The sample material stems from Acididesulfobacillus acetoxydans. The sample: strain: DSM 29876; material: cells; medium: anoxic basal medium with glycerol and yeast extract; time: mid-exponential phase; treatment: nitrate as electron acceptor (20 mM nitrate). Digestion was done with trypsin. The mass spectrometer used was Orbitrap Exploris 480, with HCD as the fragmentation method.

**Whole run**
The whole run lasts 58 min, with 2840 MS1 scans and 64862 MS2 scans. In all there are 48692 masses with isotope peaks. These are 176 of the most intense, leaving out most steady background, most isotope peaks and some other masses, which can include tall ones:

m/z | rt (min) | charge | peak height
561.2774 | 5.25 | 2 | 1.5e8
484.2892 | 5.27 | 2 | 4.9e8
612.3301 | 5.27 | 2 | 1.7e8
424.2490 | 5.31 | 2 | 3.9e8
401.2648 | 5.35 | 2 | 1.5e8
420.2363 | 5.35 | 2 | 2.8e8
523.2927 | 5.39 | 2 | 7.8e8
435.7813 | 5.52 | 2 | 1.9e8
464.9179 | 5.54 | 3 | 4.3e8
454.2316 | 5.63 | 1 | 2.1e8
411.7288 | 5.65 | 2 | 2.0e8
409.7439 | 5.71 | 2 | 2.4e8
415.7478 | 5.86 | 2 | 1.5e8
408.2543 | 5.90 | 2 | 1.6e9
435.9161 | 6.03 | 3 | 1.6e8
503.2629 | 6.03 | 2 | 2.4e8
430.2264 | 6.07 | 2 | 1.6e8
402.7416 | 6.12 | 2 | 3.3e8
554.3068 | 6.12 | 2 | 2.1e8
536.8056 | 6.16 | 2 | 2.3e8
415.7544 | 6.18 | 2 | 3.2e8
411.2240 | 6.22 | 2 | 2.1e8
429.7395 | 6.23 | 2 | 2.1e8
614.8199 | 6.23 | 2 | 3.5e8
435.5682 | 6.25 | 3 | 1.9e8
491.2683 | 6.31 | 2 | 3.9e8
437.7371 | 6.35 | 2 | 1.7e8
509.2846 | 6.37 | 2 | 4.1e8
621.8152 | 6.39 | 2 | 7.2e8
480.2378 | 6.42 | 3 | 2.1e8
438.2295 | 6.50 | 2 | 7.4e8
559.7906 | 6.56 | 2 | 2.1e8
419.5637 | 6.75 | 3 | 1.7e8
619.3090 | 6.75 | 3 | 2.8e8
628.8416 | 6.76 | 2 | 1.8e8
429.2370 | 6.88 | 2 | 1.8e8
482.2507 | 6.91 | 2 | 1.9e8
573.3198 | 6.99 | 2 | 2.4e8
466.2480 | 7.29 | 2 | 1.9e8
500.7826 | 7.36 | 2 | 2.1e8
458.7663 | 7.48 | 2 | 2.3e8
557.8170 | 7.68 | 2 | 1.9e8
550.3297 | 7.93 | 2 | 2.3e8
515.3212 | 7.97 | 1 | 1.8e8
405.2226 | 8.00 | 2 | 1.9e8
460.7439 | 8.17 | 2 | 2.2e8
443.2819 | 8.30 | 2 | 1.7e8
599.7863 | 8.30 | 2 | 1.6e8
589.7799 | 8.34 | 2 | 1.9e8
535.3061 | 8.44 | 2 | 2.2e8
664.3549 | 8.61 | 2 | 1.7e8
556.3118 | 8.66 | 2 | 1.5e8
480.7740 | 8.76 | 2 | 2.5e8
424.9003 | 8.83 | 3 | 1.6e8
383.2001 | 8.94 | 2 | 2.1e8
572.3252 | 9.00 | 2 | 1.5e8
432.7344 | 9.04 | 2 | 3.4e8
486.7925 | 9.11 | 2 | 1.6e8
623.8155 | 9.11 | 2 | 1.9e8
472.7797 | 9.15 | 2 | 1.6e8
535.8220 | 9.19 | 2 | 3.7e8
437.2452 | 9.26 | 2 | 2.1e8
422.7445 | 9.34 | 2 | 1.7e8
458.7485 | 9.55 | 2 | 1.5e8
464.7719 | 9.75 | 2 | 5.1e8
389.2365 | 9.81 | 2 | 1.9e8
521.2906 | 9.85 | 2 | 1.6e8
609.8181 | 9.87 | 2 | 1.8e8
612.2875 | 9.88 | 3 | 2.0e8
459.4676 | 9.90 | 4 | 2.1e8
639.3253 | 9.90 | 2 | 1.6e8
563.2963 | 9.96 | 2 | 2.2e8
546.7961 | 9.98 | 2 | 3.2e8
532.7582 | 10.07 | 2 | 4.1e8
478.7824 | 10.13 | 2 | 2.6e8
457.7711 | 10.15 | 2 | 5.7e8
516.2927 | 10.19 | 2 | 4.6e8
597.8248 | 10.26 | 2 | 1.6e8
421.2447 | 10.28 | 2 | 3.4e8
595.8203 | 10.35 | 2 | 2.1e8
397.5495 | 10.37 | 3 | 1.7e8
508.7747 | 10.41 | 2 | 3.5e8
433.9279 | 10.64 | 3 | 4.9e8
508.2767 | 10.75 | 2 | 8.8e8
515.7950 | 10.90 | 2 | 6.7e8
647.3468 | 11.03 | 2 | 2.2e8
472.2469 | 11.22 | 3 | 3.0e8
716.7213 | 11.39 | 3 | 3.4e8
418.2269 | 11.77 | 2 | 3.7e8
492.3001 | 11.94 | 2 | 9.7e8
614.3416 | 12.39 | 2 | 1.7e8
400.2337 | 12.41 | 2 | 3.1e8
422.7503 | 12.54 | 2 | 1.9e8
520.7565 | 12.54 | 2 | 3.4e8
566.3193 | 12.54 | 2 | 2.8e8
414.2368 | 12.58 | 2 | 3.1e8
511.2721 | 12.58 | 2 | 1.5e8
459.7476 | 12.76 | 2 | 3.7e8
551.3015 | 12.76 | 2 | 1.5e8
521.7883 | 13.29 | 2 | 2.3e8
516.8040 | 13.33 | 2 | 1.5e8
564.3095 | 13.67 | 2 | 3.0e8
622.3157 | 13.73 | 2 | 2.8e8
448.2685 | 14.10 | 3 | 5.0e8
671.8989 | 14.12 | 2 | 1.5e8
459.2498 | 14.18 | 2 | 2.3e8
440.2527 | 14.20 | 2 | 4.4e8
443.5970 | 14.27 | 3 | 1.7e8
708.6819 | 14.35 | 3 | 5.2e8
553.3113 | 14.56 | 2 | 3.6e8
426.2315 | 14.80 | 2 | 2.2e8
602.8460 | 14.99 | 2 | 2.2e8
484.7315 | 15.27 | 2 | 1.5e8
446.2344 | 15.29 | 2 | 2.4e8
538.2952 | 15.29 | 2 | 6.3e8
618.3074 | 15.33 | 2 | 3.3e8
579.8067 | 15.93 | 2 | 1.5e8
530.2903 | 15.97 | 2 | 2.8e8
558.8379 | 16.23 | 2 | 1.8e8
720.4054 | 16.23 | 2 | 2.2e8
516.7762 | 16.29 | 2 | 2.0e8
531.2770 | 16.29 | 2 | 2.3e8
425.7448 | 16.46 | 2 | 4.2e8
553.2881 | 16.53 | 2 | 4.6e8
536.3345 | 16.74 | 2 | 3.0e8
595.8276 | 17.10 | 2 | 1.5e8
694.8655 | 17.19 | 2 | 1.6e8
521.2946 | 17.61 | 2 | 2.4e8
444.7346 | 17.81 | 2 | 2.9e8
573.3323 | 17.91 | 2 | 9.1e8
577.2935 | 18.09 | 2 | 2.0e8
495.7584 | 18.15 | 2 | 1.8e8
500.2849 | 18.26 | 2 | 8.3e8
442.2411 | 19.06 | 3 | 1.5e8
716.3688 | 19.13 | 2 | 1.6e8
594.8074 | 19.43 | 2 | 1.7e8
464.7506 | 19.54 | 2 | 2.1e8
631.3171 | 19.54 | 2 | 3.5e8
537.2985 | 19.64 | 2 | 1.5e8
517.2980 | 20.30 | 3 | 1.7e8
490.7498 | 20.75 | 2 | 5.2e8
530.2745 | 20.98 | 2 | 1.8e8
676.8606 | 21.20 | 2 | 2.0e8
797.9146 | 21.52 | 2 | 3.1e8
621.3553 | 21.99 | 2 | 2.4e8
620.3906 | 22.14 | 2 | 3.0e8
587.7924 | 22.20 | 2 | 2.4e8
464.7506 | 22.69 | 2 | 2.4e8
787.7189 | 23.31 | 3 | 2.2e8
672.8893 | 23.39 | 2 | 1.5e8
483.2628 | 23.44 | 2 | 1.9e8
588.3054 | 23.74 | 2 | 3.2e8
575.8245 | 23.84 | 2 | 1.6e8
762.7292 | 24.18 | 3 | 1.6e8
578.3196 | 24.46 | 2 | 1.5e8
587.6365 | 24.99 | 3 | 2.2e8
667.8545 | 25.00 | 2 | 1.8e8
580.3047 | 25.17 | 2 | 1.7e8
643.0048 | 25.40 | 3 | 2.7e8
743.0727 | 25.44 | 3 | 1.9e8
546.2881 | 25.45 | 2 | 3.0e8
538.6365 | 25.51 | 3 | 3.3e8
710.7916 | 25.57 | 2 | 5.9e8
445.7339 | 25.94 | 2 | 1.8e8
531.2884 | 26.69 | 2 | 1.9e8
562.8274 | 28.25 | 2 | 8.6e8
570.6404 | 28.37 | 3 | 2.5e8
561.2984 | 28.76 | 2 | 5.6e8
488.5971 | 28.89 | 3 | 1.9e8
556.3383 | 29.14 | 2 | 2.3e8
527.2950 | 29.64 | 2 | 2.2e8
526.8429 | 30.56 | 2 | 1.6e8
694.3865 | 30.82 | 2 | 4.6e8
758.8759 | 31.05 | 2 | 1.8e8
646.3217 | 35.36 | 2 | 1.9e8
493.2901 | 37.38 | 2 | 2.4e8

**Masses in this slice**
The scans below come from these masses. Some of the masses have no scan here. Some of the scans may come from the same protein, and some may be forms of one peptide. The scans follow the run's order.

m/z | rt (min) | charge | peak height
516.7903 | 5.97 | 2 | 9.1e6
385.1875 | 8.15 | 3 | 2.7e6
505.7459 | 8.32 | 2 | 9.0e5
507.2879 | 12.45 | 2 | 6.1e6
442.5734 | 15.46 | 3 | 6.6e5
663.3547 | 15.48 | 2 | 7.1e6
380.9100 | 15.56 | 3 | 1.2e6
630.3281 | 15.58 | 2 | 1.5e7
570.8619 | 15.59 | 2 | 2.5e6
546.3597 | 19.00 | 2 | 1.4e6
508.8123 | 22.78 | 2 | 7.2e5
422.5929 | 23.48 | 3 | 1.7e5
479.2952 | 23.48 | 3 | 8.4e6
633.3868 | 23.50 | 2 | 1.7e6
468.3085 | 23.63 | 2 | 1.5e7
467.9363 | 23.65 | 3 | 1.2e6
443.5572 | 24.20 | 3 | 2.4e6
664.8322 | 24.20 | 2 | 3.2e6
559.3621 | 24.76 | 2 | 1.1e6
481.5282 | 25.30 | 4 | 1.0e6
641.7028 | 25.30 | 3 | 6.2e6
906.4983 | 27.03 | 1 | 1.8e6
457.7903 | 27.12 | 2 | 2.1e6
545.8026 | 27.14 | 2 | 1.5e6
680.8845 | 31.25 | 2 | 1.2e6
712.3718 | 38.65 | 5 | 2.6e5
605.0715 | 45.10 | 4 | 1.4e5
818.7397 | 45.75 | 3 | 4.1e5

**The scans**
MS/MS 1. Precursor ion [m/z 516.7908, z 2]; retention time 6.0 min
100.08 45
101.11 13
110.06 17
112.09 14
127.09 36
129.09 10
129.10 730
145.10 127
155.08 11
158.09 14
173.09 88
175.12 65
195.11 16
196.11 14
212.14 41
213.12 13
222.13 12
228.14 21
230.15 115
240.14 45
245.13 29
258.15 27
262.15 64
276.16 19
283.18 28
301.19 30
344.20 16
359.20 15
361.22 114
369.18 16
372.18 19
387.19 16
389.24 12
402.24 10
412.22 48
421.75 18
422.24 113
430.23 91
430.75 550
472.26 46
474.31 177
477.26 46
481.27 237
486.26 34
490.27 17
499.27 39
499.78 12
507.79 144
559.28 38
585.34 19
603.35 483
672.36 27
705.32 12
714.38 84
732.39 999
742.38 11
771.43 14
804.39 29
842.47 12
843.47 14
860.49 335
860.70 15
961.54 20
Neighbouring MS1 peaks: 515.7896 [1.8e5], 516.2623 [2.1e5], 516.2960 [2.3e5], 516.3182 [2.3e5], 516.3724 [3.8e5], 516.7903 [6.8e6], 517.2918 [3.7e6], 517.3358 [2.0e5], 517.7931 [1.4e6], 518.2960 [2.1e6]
Annotation:
y_1 +R 175.12
y_2 +S 262.15
y_3 +V 361.22
y_4 +I 474.31
y_5 +E 603.35
y_6 +E 732.39
y_7 +K 860.49
y_7^2+ 430.75
y_8 +T 961.54
y_8^2+ 481.27
b_2 +AT 173.09
b_3 +K 301.19
b_4 +E 430.23
b_5 +E 559.28
b_6 +I 672.36
b_7 +V 771.43
y_1-NH3 158.09
y_2-NH3 245.13
y_3-NH3 344.20
y_5-H2O 585.34
y_6-H2O 714.38
y_7-H2O 842.47
y_7-NH3 843.47
y_7-H2O^2+ 421.75
y_7-NH3^2+ 422.24
y_8-H2O^2+ 472.26
b_2-H2O 155.08
b_3-H2O 283.18
b_4-H2O 412.22
a_2 145.10
a_4 402.24
precursor-H2O^2+ 507.79
int(TK-H2O) 212.14
int(TK) 230.15
int(KE-H2O) 240.14
int(KE) 258.15
int(TKE) 359.20
int(KEE-H2O) 369.18
int(EEI) 372.18
int(KEE) 387.19
imm(K) 101.11
imm(R-NH3) 112.09
Rank 1: ATKEEIVSR
Certainty: 99%
From: 2-dehydro-3-deoxy-phosphogluconate aldolase (DEACI_0491, A0A8S0X7E2)

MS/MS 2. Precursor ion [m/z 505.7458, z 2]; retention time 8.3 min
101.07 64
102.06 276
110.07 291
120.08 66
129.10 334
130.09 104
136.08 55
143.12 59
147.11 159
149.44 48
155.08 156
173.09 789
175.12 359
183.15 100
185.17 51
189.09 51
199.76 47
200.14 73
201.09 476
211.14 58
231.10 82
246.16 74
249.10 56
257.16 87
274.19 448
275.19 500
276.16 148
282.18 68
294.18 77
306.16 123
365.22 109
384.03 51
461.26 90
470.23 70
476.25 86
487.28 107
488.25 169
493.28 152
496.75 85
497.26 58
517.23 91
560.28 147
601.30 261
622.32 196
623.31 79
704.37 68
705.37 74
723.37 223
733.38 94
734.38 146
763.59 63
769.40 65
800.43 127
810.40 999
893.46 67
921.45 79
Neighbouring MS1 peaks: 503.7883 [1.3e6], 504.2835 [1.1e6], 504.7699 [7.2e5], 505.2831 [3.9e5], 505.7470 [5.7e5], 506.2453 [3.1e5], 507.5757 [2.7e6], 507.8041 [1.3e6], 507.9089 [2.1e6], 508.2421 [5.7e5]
Annotation:
y_1 +K 147.11
y_2 +F 294.18
y_3 +A 365.22
y_4 +Q 493.28
y_5 +E 622.32
y_6 +T 723.37
y_7 +S 810.40
y_8^2+ +E 470.23
b_2 +AE 201.09
y_1-H2O 129.10
y_1-NH3 130.09
y_4-NH3 476.25
a_2 173.09
imm(Q) 101.07
imm(E) 102.06
imm(F) 120.08
Rank 1: AESTEQAFK
Certainty: 99%
From: 2-dehydro-3-deoxy-phosphogluconate aldolase (DEACI_0491, A0A8S0X7E2)

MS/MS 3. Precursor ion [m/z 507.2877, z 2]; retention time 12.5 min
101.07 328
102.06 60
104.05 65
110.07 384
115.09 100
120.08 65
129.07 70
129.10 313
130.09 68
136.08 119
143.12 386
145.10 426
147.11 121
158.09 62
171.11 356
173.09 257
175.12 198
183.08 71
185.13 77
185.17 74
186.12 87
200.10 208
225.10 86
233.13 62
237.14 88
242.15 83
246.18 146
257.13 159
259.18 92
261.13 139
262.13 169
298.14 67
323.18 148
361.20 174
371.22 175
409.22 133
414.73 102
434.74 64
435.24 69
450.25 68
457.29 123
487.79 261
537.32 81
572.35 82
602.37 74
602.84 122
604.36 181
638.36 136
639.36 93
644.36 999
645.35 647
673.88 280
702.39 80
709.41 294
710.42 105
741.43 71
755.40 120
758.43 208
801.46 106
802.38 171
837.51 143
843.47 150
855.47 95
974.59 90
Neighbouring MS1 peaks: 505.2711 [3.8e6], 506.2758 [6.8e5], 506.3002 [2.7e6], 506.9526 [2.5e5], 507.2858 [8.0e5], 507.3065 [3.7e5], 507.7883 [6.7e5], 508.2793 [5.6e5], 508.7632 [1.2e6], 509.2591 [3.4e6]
Annotation:
y_1 +K 147.11
y_6 644.36
y_8 +AQ 843.47
b_2 +GL 171.11
b_3 +A 242.15
y_1-H2O 129.10
y_1-NH3 130.09
y_7-NH3 755.40
a_2 143.12
int(PEA) 298.14
imm(Q) 101.07
imm(E) 102.06
Rank 1: GLAQPEALSK
Certainty: 90%
From: UDP-N-acetylglucosamine--N-acetylmuramyl-(pentapeptide) pyrophosphoryl-undecaprenol N-acetylglucosamine transferase (murG, A0A8S0W573)
Probably co-isolated: GAQIHVFSR (2+), giving b_2 129.07, y_1 175.12, b_3 257.13, y_3 409.22, y_5 645.35, y_6 758.43

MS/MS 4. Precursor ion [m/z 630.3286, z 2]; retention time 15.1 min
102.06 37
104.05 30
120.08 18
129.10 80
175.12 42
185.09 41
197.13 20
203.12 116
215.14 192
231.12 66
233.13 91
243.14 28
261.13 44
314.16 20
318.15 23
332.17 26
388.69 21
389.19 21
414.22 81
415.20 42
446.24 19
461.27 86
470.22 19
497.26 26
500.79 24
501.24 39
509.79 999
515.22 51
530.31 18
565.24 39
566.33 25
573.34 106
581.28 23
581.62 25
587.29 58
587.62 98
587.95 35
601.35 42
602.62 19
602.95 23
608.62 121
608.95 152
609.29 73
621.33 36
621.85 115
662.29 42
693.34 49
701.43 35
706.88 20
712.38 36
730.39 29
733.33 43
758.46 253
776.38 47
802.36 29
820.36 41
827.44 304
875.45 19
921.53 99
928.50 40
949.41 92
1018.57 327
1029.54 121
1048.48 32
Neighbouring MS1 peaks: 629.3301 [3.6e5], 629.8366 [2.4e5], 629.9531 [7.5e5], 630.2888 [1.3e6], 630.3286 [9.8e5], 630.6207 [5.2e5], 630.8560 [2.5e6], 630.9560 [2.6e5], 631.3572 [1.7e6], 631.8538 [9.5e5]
Annotation:
y_1 +R 175.12
y_6 530.31
y_7 +A 601.35
y_8 +E 730.39
y_9 +P 827.44
y_9^2+ 414.22
y_10 +T 928.50
y_11 +T 1029.54
b_2 +MV 231.12
b_3 +T 332.17
y_8-H2O 712.38
b_3-H2O 314.16
b_4-H2O 415.20
a_2 203.12
precursor-H2O^2+ 621.33
imm(E) 102.06
imm(M) 104.05
Rank 1: MVTTPEAAAAAAR
Certainty: 99%
From: Succinate--CoA ligase [ADP-forming] subunit beta (sucC, A0A8S0WFY4)
Probably co-isolated: RQDDFASEVM(ox)KEM(ox)NR (3+), giving y_4 565.24, y_5 693.34, b_6 733.33, b_7 820.36, b_8 949.41, b_9 1048.48

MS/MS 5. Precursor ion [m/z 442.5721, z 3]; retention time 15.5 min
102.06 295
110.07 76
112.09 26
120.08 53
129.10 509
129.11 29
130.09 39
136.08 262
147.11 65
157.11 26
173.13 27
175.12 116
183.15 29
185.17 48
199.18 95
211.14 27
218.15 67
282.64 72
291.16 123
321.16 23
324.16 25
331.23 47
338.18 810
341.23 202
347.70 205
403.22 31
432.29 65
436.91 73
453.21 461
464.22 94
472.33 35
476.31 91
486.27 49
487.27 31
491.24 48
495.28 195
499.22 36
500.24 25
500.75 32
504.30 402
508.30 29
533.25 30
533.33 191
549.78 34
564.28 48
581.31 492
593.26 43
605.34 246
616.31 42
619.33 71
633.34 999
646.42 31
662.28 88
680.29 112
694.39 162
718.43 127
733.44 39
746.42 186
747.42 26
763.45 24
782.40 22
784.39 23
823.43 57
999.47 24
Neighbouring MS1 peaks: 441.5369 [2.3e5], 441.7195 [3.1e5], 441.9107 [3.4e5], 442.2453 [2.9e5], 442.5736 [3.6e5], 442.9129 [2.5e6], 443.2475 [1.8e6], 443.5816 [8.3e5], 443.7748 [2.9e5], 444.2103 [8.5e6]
Annotation:
y_1 +K 147.11
y_2 +A 218.15
y_3 +I 331.23
y_4 +T 432.29
y_5 +T 533.33
y_6 +I 646.42
y_7 +S 733.44
b_4 464.22
b_5 +E 593.26
b_6 +S 680.29
y_1-H2O 129.10
y_1-NH3 130.09
b_6-H2O 662.28
b_11-H2O^2+ 581.31
imm(E) 102.06
imm(Y) 136.08
Rank 1: KGDYESITTIAK
Certainty: 90%
From: 2-dehydro-3-deoxy-phosphogluconate aldolase (DEACI_0491, A0A8S0X7E2)
Probably co-isolated: RLAYEIKDYR (3+), giving y_1 175.12, y_2 338.18, b_3 341.23, y_3 453.21, b_4 504.30, b_5 633.34, y_5 694.39, b_6 746.42, y_6 823.43

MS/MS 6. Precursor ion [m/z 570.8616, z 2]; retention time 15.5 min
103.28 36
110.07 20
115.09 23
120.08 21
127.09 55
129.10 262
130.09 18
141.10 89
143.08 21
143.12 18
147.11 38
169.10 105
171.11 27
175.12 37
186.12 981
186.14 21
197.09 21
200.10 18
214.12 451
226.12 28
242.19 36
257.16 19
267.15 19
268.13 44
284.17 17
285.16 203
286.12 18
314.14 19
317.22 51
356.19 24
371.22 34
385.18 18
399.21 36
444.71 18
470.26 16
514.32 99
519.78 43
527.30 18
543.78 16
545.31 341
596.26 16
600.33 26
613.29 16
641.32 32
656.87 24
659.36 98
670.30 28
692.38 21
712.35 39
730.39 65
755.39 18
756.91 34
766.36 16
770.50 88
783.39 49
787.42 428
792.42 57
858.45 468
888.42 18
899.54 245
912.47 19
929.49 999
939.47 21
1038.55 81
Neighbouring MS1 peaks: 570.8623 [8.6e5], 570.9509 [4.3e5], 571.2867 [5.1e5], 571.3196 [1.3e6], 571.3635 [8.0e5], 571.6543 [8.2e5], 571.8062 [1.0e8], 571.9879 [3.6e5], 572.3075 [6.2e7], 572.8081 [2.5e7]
Annotation:
y_1 +R 175.12
y_8 770.50
y_9 +E 899.54
y_10^2+ +K 514.32
b_2 +IK 242.19
y_2-NH3 257.16
Rank 1: IKEGGLVAVVR
Certainty: 90%
From: 2-dehydro-3-deoxy-phosphogluconate aldolase (DEACI_0491, A0A8S0X7E2)

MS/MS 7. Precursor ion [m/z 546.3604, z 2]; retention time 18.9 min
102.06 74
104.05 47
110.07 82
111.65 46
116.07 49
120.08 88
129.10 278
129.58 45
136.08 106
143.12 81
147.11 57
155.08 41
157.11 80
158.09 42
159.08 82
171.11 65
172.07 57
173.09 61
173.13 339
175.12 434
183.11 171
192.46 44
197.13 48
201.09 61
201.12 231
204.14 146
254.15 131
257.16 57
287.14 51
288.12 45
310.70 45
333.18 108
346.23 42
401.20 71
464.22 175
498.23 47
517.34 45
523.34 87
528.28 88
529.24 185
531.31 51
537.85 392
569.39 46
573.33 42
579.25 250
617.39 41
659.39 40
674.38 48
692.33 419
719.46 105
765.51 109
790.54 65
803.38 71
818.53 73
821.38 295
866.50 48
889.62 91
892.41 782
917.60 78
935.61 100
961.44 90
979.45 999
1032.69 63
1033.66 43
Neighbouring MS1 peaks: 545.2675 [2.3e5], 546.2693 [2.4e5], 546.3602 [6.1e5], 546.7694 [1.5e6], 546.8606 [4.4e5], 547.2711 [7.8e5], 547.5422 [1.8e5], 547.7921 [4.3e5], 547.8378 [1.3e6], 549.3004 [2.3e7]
Annotation:
y_1 +R 175.12
y_5 569.39
y_7 +PV 765.51
y_9 +GI 935.61
b_5 523.34
b_6^2+ +P 310.70
b_7 +V 719.46
b_8 +V 818.53
b_9 +V 917.60
y_1-H2O 157.11
y_1-NH3 158.09
y_2-NH3 257.16
precursor-NH3^2+ 537.85
Rank 1: RGIPVPVVVR
Certainty: 99%
From: Succinate--CoA ligase [ADP-forming] subunit beta (sucC, A0A8S0WFY4)
Probably co-isolated: ISAELDMEGK (2+), giving y_1 147.11, b_2 201.12, y_2 204.14, y_3 333.18, b_4 401.20, y_4 464.22, y_5 579.25, y_6 692.33, y_7 821.38, y_8 892.41, y_9 979.45

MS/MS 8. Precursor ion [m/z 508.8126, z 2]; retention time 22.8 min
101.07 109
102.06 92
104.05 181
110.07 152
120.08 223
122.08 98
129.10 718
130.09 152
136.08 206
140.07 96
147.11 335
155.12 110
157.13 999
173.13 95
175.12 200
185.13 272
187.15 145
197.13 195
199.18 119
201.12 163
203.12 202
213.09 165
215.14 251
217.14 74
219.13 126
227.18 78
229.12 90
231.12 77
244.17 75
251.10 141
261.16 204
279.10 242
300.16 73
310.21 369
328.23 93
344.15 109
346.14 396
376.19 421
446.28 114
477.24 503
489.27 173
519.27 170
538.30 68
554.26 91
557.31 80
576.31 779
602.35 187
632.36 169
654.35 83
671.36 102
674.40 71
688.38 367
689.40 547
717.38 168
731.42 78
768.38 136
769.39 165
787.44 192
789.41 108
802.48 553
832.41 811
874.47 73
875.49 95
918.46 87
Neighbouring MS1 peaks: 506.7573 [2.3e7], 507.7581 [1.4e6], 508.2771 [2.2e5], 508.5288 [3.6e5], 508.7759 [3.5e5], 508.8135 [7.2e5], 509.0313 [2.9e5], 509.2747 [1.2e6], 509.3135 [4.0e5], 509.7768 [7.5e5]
Annotation:
y_1 +R 175.12
y_5 477.24
y_6 +V 576.31
y_7 +L 689.40
y_8 +L 802.48
b_2 +LT 215.14
b_3 +L 328.23
b_2-H2O 197.13
b_3-H2O 310.21
a_2 187.15
Rank 1: LTLLVTGGSR
Certainty: 99%
From: UDP-N-acetylglucosamine--N-acetylmuramyl-(pentapeptide) pyrophosphoryl-undecaprenol N-acetylglucosamine transferase (murG, A0A8S0W573)
Probably co-isolated: AIDDLIDGGK (2+), giving y_1 147.11, b_2 185.13, y_3 261.16, b_3 300.16, y_4 376.19, y_5 489.27, y_6 602.35, y_7 717.38, y_8 832.41

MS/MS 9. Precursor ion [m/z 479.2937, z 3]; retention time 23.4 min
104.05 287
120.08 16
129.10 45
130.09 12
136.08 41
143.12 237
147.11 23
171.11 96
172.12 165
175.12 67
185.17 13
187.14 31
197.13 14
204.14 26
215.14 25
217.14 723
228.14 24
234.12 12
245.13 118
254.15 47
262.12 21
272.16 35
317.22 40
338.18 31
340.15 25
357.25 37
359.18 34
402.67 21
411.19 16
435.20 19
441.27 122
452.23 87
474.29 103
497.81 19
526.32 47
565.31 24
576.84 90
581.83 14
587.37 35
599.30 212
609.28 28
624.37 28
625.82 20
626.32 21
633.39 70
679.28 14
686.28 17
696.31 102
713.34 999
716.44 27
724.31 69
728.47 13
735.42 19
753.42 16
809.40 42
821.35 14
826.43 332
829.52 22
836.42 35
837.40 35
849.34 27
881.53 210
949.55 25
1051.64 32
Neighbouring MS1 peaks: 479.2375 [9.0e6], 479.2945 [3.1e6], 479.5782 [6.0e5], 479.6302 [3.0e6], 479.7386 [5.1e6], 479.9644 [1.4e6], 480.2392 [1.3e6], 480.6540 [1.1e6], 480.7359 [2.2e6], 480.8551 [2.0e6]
Annotation:
y_1 +K 147.11
y_2 +G 204.14
y_3 +I 317.22
y_8 881.53
y_8^2+ 441.27
y_9^2+ +L 497.81
y_10 +G 1051.64
y_10^2+ 526.32
y_11^2+ +T 576.84
y_12^2+ +L 633.39
b_2 +AV 171.11
y_1-H2O 129.10
y_1-NH3 130.09
a_2 143.12
Rank 1: AVLTGLPVRPDIGK
Certainty: 99%
From: UDP-N-acetylglucosamine--N-acetylmuramyl-(pentapeptide) pyrophosphoryl-undecaprenol N-acetylglucosamine transferase (murG, A0A8S0W573)

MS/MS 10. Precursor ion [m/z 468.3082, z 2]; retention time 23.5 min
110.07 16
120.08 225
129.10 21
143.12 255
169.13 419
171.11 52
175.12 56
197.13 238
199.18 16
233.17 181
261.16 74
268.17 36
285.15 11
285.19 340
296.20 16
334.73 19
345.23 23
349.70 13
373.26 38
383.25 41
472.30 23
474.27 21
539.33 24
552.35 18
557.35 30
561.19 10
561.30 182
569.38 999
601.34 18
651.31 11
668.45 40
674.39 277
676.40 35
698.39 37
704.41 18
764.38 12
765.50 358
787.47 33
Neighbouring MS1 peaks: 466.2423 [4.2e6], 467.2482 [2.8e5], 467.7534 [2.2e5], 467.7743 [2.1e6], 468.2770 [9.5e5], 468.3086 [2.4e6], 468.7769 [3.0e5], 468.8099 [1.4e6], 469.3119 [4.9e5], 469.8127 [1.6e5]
Compared with scan 7, the neutral mass is about 156.10 Da lighter. The peaks in common include scan 7's y_1, y_5 and y_7.
Annotation:
y_1 +R 175.12
y_3 +VV 373.26
y_5 +PV 569.38
y_5^2+ 285.19
y_6 +V 668.45
y_6^2+ 334.73
y_7 +P 765.50
y_7^2+ 383.25
b_2 +GI 171.11
b_3 +P 268.17
y_5-NH3 552.35
a_2 143.12
int(PV-CO) 169.13
int(PV) 197.13
int(VPV) 296.20
Rank 1: GIPVPVVVR
Certainty: 99%
From: Succinate--CoA ligase [ADP-forming] subunit beta (sucC, A0A8S0WFY4)
Probably co-isolated: FLISEAVR (2+), giving b_2 261.16, y_3 345.23, y_4 474.27, y_5 561.30, y_6 674.39, y_7 787.47

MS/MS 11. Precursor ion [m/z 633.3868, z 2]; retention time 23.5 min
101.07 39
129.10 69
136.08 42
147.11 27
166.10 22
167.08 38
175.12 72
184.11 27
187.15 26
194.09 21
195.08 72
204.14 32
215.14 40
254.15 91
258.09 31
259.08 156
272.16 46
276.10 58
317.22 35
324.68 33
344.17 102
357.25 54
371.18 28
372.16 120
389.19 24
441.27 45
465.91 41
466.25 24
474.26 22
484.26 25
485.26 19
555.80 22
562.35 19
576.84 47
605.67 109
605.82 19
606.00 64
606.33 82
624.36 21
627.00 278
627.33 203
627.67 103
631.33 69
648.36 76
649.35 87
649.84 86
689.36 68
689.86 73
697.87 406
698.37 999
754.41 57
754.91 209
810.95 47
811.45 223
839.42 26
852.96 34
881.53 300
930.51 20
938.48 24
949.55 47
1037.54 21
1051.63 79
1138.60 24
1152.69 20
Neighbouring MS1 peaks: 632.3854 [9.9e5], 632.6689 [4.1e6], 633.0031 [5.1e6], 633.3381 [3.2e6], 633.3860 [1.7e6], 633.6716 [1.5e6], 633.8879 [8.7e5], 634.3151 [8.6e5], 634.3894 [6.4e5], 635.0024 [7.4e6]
Relative to scan 9, the neutral mass is about 170.10 Da lighter. The two peak together, so the shorter may have broken off the longer in the ion source. Recurring here: scan 9's y_1, y_2, y_3, y_8, y_8^2+, y_10 and y_11^2+.
Annotation:
y_1 +K 147.11
y_2 +G 204.14
y_3 +I 317.22
y_8 881.53
y_8^2+ 441.27
y_10 +GL 1051.63
y_11 +T 1152.69
y_11^2+ 576.84
b_2 +LT 215.14
b_3 +G 272.16
b_9 949.55
y_1-H2O 129.10
b_3-H2O 254.15
a_2 187.15
Rank 1: LTGLPVRPDIGK
Certainty: 99%
From: UDP-N-acetylglucosamine--N-acetylmuramyl-(pentapeptide) pyrophosphoryl-undecaprenol N-acetylglucosamine transferase (murG, A0A8S0W573)

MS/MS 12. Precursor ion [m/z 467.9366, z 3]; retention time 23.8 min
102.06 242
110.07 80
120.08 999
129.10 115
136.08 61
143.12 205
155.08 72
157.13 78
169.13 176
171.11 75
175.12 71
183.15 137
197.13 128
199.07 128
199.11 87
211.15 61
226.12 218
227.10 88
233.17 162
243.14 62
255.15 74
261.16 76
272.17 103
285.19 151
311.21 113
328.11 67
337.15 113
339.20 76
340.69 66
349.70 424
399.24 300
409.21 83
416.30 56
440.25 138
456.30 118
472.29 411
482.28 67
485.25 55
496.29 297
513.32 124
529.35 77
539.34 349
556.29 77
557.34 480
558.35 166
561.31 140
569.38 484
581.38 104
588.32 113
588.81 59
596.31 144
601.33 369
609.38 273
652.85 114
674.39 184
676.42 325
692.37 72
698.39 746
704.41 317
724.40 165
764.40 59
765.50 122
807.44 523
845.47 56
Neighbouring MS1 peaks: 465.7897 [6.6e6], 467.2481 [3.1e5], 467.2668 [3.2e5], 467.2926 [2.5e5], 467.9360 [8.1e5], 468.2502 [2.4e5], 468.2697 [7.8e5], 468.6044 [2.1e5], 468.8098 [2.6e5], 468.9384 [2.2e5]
Annotation:
y_1 +R 175.12
y_2 +P 272.17
y_4 +SL 472.29
y_5 +E 601.33
y_6 +P 698.39
y_6^2+ 349.70
y_7 +F 845.47
b_4 456.30
b_5 +T 557.34
b_6 +F 704.41
y_2-NH3 255.15
y_6-H2O^2+ 340.69
b_5-H2O 539.34
a_5 529.35
a_6 676.42
imm(E) 102.06
imm(F) 120.08
Rank 1: RVTVTFPESLPR
Certainty: 99%
From: UDP-N-acetylglucosamine--N-acetylmuramyl-(pentapeptide) pyrophosphoryl-undecaprenol N-acetylglucosamine transferase (murG, A0A8S0W573)

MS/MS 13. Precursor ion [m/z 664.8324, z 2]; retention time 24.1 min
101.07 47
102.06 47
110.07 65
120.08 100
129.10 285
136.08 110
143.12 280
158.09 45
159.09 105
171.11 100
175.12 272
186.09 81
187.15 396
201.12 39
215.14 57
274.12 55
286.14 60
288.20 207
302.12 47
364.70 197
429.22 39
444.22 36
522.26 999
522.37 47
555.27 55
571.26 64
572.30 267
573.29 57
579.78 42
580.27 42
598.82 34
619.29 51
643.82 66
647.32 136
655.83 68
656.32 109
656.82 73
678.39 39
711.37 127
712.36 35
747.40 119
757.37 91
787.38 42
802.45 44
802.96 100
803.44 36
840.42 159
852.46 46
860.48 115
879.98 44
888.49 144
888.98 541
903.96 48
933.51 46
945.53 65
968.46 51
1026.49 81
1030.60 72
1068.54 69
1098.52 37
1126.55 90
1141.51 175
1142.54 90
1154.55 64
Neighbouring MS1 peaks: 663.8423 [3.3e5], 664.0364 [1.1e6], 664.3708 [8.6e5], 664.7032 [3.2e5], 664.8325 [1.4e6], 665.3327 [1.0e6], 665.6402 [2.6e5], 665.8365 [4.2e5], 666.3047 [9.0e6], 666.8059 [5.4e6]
Annotation:
y_1 +R 175.12
y_4 +PNW 572.30
y_5^2+ +R 364.70
y_6^2+ +E 429.22
y_7^2+ +W 522.26
y_8^2+ +D 579.78
b_2 +GI 171.11
b_3 +D 286.14
b_6 +WER 757.37
b_8 +PN 968.46
b_9 +W 1154.55
y_1-NH3 158.09
y_4-NH3 555.27
y_5-NH3 711.37
y_6-NH3 840.42
y_7-NH3 1026.49
y_8-NH3 1141.51
y_8-NH3^2+ 571.26
a_2 143.12
a_9 1126.55
precursor-H2O^2+ 655.83
precursor-NH3^2+ 656.32
int(DW-CO) 274.12
int(DW) 302.12
imm(E) 102.06
imm(W) 159.09
Rank 1: GIDWERPNWR
Certainty: 99%
From: UDP-N-acetylglucosamine--N-acetylmuramyl-(pentapeptide) pyrophosphoryl-undecaprenol N-acetylglucosamine transferase (murG, A0A8S0W573)

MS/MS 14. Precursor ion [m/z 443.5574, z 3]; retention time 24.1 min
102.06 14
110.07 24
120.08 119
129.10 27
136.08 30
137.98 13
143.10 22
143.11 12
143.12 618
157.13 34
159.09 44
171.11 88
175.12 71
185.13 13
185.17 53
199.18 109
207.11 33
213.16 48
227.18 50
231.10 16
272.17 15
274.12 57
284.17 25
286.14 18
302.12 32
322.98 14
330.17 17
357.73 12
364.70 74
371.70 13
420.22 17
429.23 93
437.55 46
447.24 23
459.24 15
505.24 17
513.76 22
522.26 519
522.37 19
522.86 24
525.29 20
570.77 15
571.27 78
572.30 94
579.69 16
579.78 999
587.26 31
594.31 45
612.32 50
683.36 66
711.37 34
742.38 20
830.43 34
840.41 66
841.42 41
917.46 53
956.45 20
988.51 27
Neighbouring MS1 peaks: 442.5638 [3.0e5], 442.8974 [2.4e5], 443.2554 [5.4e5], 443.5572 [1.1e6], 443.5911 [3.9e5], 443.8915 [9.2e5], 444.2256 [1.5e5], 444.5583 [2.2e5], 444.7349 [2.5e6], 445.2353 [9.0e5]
Same neutral mass as scan 13, in a different charge state and at about the same time. The peaks in common include that scan's b_2, b_3, y_1, y_4, y_5^2+, y_6^2+, y_7^2+ and y_8^2+.
Annotation:
y_1 +R 175.12
y_4 +PNW 572.30
y_5^2+ +R 364.70
y_6^2+ +E 429.23
y_7^2+ +W 522.26
y_8^2+ +D 579.78
b_2 +GI 171.11
b_3 +D 286.14
y_5-NH3 711.37
y_6-NH3 840.41
y_6-H2O^2+ 420.22
y_7-NH3^2+ 513.76
y_8-H2O^2+ 570.77
y_8-NH3^2+ 571.27
a_2 143.12
precursor-H2O^3+ 437.55
int(DW-CO) 274.12
int(DW) 302.12
int(DWER) 587.26
imm(E) 102.06
imm(W) 159.09
Rank 1: GIDWERPNWR
Certainty: 99%
From: UDP-N-acetylglucosamine--N-acetylmuramyl-(pentapeptide) pyrophosphoryl-undecaprenol N-acetylglucosamine transferase (murG, A0A8S0W573)
Probably co-isolated: IILASFASNVHR (3+), giving b_2 227.18, y_4 525.29, y_5 612.32, y_6 683.36, y_7 830.43, y_8 917.46, y_9 988.51

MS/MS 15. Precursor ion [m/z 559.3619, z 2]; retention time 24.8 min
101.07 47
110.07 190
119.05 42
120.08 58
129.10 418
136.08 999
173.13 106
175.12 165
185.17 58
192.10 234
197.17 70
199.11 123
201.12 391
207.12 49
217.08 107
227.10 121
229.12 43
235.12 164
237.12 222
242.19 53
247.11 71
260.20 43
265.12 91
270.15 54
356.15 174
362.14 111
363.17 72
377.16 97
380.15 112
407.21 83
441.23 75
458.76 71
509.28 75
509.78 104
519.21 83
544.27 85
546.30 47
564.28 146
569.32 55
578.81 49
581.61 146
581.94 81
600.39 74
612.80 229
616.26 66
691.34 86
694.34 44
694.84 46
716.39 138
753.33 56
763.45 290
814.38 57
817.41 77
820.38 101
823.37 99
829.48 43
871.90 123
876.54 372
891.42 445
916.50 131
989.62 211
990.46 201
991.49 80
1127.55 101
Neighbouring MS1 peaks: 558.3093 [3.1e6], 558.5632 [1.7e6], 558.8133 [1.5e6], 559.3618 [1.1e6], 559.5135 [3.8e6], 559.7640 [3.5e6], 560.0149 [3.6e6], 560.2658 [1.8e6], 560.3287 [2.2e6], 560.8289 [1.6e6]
Annotation:
y_1 +R 175.12
y_5 600.39
y_6 +Y 763.45
y_7 +I 876.54
y_8 +L 989.62
b_2 +KL 242.19
int(YQA) 363.17
imm(Q) 101.07
imm(Y) 136.08
Rank 1: KLIYQALLR
Certainty: 99%
From: Stage 0 sporulation protein A homolog (DEACI_2534, A0A8S0WPE4)
Probably co-isolated: YTDLPEEYPHVAEFHTMR (4+), giving b_2 265.12, b_3 380.15, y_3 407.21, y_5 691.34, y_6 820.38, y_7 891.42, y_9 1127.55

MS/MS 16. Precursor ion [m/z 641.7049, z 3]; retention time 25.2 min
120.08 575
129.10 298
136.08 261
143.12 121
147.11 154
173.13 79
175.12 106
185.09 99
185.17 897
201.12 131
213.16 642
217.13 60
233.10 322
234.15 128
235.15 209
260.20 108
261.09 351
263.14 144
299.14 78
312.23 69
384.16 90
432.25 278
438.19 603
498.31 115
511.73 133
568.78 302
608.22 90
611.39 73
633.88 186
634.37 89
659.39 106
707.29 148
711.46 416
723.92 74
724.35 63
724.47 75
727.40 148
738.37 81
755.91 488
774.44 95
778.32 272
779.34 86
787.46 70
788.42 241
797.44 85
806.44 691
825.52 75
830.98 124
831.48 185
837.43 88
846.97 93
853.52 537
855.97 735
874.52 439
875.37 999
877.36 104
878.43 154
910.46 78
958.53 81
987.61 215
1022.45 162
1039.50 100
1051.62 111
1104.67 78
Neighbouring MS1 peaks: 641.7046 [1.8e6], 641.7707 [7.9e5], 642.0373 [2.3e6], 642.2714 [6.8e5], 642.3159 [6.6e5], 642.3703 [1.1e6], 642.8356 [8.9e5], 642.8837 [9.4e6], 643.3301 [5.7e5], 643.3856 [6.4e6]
Annotation:
y_1 +R 175.12
y_7 711.46
y_8 +Y 874.52
y_9 +I 987.61
y_15^2+ 727.40
y_16^2+ +G 755.91
y_17^2+ +T 806.44
y_18^2+ +V 855.97
b_2 +VI 213.16
b_3 +V 312.23
y_17-H2O^2+ 797.44
y_18-H2O^2+ 846.97
a_2 185.17
imm(Y) 136.08
Rank 1: VIVTGGGTGGHIYPALAIAR
Certainty: 90%
From: UDP-N-acetylglucosamine--N-acetylmuramyl-(pentapeptide) pyrophosphoryl-undecaprenol N-acetylglucosamine transferase (murG, A0A8S0W573)

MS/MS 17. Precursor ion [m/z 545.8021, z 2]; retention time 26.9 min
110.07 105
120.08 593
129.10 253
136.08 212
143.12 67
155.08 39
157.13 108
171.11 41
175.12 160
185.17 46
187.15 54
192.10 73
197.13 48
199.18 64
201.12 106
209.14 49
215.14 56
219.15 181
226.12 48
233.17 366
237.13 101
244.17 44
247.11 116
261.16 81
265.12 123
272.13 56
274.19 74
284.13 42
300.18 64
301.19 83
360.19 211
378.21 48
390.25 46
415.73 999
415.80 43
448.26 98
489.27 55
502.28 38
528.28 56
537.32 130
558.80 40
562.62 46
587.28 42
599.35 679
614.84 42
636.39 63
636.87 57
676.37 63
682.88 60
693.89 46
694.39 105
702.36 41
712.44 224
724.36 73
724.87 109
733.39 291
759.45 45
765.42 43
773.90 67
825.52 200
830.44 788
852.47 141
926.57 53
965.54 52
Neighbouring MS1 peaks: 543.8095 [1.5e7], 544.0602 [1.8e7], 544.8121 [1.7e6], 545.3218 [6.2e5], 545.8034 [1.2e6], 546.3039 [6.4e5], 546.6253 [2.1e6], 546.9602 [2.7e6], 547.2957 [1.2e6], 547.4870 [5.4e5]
Annotation:
y_2 +PK 244.17
y_3 +G 301.19
y_4 +F 448.26
y_6 +EV 676.37
y_7 +G 733.39
y_8 +P 830.44
y_8^2+ 415.73
y_9^2+ +F 489.27
b_2 +IF 261.16
y_1-H2O 129.10
a_2 233.17
int(PG) 155.08
imm(F) 120.08
Rank 1: IFPGEVFGPK
Certainty: 99%
From: 2-dehydro-3-deoxy-phosphogluconate aldolase (DEACI_0491, A0A8S0X7E2)
Probably co-isolated: YTILPVEVR (2+), giving y_1 175.12, b_2 265.12, y_2 274.19, b_3 378.21, y_5 599.35, y_6 712.44, y_7 825.52, y_8 926.57

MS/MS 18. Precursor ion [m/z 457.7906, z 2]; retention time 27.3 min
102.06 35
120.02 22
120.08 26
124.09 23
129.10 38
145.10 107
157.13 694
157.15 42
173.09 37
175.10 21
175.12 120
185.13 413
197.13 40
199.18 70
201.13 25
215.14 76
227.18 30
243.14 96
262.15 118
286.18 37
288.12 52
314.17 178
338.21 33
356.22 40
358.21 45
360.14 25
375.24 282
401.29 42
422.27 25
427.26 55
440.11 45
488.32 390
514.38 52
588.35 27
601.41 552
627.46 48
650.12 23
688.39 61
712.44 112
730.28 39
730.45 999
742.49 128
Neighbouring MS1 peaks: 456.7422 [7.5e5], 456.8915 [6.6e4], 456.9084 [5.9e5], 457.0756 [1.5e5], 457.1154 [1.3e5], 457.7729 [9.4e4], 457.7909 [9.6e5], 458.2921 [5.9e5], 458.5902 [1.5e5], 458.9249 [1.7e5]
Annotation:
y_1 +R 175.12
y_2 +S 262.15
y_3 +L 375.24
y_4 +I 488.32
y_5 +L 601.41
y_6 +E 730.45
y_7^2+ +L 422.27
b_2 +AL 185.13
b_3 +E 314.17
b_4 +L 427.26
y_3-NH3 358.21
y_6-H2O 712.44
a_2 157.13
a_3 286.18
int(LI-CO) 199.18
int(LS) 201.13
int(LE-CO) 215.14
int(LI) 227.18
int(LE) 243.14
imm(E) 102.06
Rank 1: ALELILSR
Certainty: 99%
From: Succinate--CoA ligase [ADP-forming] subunit beta (sucC, A0A8S0WFY4)

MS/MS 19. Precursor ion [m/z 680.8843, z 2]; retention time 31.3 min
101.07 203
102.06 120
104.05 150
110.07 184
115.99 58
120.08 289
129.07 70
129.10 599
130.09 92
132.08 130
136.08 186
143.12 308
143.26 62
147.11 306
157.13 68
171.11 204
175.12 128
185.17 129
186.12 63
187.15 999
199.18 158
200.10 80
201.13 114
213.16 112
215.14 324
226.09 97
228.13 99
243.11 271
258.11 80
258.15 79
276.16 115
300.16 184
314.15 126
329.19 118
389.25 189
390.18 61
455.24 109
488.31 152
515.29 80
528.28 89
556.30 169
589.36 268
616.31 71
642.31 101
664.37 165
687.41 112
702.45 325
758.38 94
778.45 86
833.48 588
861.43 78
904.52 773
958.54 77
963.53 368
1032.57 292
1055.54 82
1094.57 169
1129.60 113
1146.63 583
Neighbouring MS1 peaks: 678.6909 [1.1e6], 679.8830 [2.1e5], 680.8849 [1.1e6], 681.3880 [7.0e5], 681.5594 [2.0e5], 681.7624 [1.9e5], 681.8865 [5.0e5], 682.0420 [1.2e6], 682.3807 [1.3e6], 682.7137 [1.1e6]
Annotation:
y_1 +K 147.11
y_2 +E 276.16
y_3 +L 389.25
y_4 +V 488.31
y_5 +T 589.36
y_6 +L 702.45
y_7 +M 833.48
y_8 +A 904.52
y_9 +Q 1032.57
y_10 +N 1146.63
b_2 +TL 215.14
b_3 +N 329.19
b_5 +QA 528.28
y_1-H2O 129.10
y_1-NH3 130.09
y_2-H2O 258.15
y_10-NH3 1129.60
b_6-NH3 642.31
a_2 187.15
int(VL-CO) 185.17
int(QA) 200.10
int(TV) 201.13
int(VL) 213.16
int(LN) 228.13
int(NQ) 243.11
int(NQA) 314.15
imm(Q) 101.07
imm(E) 102.06
imm(M) 104.05
Rank 1: TLNQAMLTVLEK
Certainty: 99%
From: UDP-N-acetylglucosamine--N-acetylmuramyl-(pentapeptide) pyrophosphoryl-undecaprenol N-acetylglucosamine transferase (murG, A0A8S0W573)

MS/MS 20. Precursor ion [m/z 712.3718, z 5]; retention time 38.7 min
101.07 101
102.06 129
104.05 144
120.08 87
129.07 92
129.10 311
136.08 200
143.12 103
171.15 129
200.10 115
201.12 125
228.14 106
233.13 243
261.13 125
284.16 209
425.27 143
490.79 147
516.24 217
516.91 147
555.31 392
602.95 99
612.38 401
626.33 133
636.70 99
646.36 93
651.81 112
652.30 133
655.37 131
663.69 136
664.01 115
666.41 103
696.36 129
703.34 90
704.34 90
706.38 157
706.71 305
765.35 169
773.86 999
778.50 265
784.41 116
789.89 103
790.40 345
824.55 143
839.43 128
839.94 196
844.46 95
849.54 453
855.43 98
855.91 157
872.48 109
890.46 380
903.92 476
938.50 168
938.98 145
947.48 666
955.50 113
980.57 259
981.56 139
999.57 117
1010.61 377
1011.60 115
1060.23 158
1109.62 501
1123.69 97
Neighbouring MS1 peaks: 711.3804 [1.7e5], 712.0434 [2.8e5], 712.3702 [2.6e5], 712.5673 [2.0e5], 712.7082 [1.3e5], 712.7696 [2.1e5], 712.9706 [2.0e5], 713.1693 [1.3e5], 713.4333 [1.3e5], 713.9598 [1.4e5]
Annotation:
y_5 652.30
y_8^2+ +NHQ 516.24
y_13^2+ 773.86
y_15^2+ +PY 903.92
y_15^3+ 602.95
b_2 +AG 129.07
b_3 +A 200.10
b_9 784.41
y_13-NH3^2+ 765.35
a_2 101.07
int(PSV) 284.16
imm(E) 102.06
imm(M) 104.05
imm(F) 120.08
imm(Y) 136.08
Rank 1: AGAASLAELMAAGKPSVLIPYPFAAENHQEYNAR
Certainty: 60%
From: UDP-N-acetylglucosamine--N-acetylmuramyl-(pentapeptide) pyrophosphoryl-undecaprenol N-acetylglucosamine transferase (murG, A0A8S0W573), if the peptide is right

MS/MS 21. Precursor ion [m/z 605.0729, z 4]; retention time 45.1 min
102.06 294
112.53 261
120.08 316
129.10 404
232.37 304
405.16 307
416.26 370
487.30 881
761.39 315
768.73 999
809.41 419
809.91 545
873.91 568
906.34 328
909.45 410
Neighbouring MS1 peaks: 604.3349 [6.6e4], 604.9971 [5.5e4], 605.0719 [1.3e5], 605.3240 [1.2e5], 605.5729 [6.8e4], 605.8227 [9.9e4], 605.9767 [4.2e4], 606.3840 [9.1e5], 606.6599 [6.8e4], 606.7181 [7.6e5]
Annotation:
y_4 416.26
y_5 +A 487.30
y_15^2+ 761.39
y_22^3+ 768.73
b_15^2+ 809.41
b_17^2+ +EA 909.45
imm(E) 102.06
b_15^2+ iso1 809.91
Rank 1: IGLVNHVYPSSALLDEALALAGR plus a calcium ion in place of two protons (+37.947 Da), site not determined
Certainty: 40%
From: short-chain-enoyl-CoA hydratase (DEACI_2589, A0A8S0W3R2), if the peptide is right

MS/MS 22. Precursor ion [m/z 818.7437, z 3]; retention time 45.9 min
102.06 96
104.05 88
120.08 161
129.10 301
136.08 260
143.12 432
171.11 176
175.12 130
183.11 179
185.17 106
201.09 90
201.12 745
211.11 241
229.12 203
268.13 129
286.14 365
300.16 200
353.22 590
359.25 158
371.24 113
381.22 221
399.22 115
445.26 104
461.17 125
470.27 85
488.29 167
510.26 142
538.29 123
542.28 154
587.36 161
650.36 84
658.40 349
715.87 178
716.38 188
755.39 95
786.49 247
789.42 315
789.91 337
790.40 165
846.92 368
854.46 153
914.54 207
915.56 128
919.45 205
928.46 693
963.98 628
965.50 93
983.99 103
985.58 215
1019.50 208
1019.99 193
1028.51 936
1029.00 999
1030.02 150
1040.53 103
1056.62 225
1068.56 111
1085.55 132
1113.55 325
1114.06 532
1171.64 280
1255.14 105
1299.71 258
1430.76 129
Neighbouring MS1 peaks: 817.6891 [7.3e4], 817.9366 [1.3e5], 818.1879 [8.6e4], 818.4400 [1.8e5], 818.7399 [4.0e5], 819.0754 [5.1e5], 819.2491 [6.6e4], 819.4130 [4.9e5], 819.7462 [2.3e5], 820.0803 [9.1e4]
Annotation:
y_1 +R 175.12
y_3 +LA 359.25
y_4 +E 488.29
y_5 +V 587.36
y_6 +A 658.40
y_7 +K 786.49
y_8 +Q 914.54
y_9 +A 985.58
y_10 +A 1056.62
y_11 +D 1171.64
y_12 +Q 1299.71
y_12^2+ 650.36
y_13 +M 1430.76
y_13^2+ 715.87
y_14^2+ +F 789.42
y_15^2+ +D 846.92
y_16^2+ +Y 928.46
y_17^2+ +A 963.98
y_18^2+ +E 1028.51
y_20^2+ +GI 1113.55
b_2 +EV 229.12
b_3 +G 286.14
b_4 +I 399.22
y_4-H2O 470.27
y_16-H2O^2+ 919.45
y_18-H2O^2+ 1019.50
y_18-NH3^2+ 1019.99
b_2-H2O 211.11
b_3-H2O 268.13
b_4-H2O 381.22
b_5-H2O 510.26
a_1 102.06
a_2 201.12
int(GI-CO) 143.12
int(GI) 171.11
int(EA) 201.09
int(GIE) 300.16
imm(M) 104.05
imm(F) 120.08
imm(Y) 136.08
y_14^2+ iso1 789.91
y_20^2+ iso1 1114.06
Rank 1: EVGIEAYDFMQDAAQKAVELAR
Certainty: 99%
From: Succinate--CoA ligase [ADP-forming] subunit beta (sucC, A0A8S0WFY4)
Probably co-isolated: TKEPGSLGEPLYLDVVNVFYGR (3+), giving y_4 542.28, y_6 755.39, y_7 854.46, y_9 1068.56

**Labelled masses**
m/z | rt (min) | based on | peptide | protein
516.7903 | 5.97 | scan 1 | ATKEEIVSR | 2-dehydro-3-deoxy-phosphogluconate aldolase (A0A8S0X7E2)
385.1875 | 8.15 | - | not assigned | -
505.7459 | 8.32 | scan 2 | AESTEQAFK | 2-dehydro-3-deoxy-phosphogluconate aldolase (A0A8S0X7E2)
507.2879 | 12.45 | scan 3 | GLAQPEALSK | murG
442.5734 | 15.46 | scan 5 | KGDYESITTIAK | 2-dehydro-3-deoxy-phosphogluconate aldolase (A0A8S0X7E2)
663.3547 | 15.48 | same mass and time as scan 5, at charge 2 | KGDYESITTIAK | 2-dehydro-3-deoxy-phosphogluconate aldolase (A0A8S0X7E2)
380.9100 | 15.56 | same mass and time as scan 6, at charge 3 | IKEGGLVAVVR | 2-dehydro-3-deoxy-phosphogluconate aldolase (A0A8S0X7E2)
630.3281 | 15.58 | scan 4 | MVTTPEAAAAAAR | sucC
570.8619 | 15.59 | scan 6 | IKEGGLVAVVR | 2-dehydro-3-deoxy-phosphogluconate aldolase (A0A8S0X7E2)
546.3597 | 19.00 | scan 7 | RGIPVPVVVR | sucC
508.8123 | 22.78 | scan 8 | LTLLVTGGSR | murG
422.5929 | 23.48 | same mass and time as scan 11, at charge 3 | LTGLPVRPDIGK | murG
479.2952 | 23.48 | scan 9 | AVLTGLPVRPDIGK | murG
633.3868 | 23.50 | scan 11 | LTGLPVRPDIGK | murG
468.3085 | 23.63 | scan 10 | GIPVPVVVR | sucC
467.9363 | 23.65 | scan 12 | RVTVTFPESLPR | murG
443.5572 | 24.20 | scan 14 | GIDWERPNWR | murG
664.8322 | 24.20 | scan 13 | GIDWERPNWR | murG
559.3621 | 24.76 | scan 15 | KLIYQALLR | Stage 0 sporulation protein A homolog (A0A8S0WPE4)
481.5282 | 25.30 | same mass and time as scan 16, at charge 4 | VIVTGGGTGGHIYPALAIAR | murG
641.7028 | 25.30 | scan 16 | VIVTGGGTGGHIYPALAIAR | murG
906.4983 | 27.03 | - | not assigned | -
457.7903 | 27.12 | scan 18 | ALELILSR | sucC
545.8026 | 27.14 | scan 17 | IFPGEVFGPK | 2-dehydro-3-deoxy-phosphogluconate aldolase (A0A8S0X7E2)
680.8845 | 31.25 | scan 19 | TLNQAMLTVLEK | murG
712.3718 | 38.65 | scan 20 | AGAASLAELMAAGKPSVLIPYPFAAENHQEYNAR (uncertain) | murG, if the peptide is right
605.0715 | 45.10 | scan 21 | IGLVNHVYPSSALLDEALALAGR with a calcium ion in place of two protons (+37.947 Da) (unlocalised) (only a guess) | short-chain-enoyl-CoA hydratase (A0A8S0W3R2), if the peptide is right
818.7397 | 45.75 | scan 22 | EVGIEAYDFMQDAAQKAVELAR | sucC

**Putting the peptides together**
- Scans 1, 2, 5, 6 and 17: 5 peptides of 2-dehydro-3-deoxy-phosphogluconate aldolase (DEACI_0491, A0A8S0X7E2). These scans cover residues 2-30, 135-144 and 192-203 of its 215 residues.
- Scans 3, 8, 9, 11, 12, 13, 14, 16 and 19: 8 peptides of UDP-N-acetylglucosamine--N-acetylmuramyl-(pentapeptide) pyrophosphoryl-undecaprenol N-acetylglucosamine transferase (murG, A0A8S0W573). These scans cover residues 3-22, 140-151, 158-171, 188-197, 201-212, 241-250 and 349-358 of its 369 residues. Scan 20 may belong here too.
- Scans 4, 7, 10, 18 and 22: 5 peptides of Succinate--CoA ligase [ADP-forming] subunit beta (sucC, A0A8S0WFY4). These scans cover residues 24-36, 288-295, 325-334 and 349-370 of its 371 residues.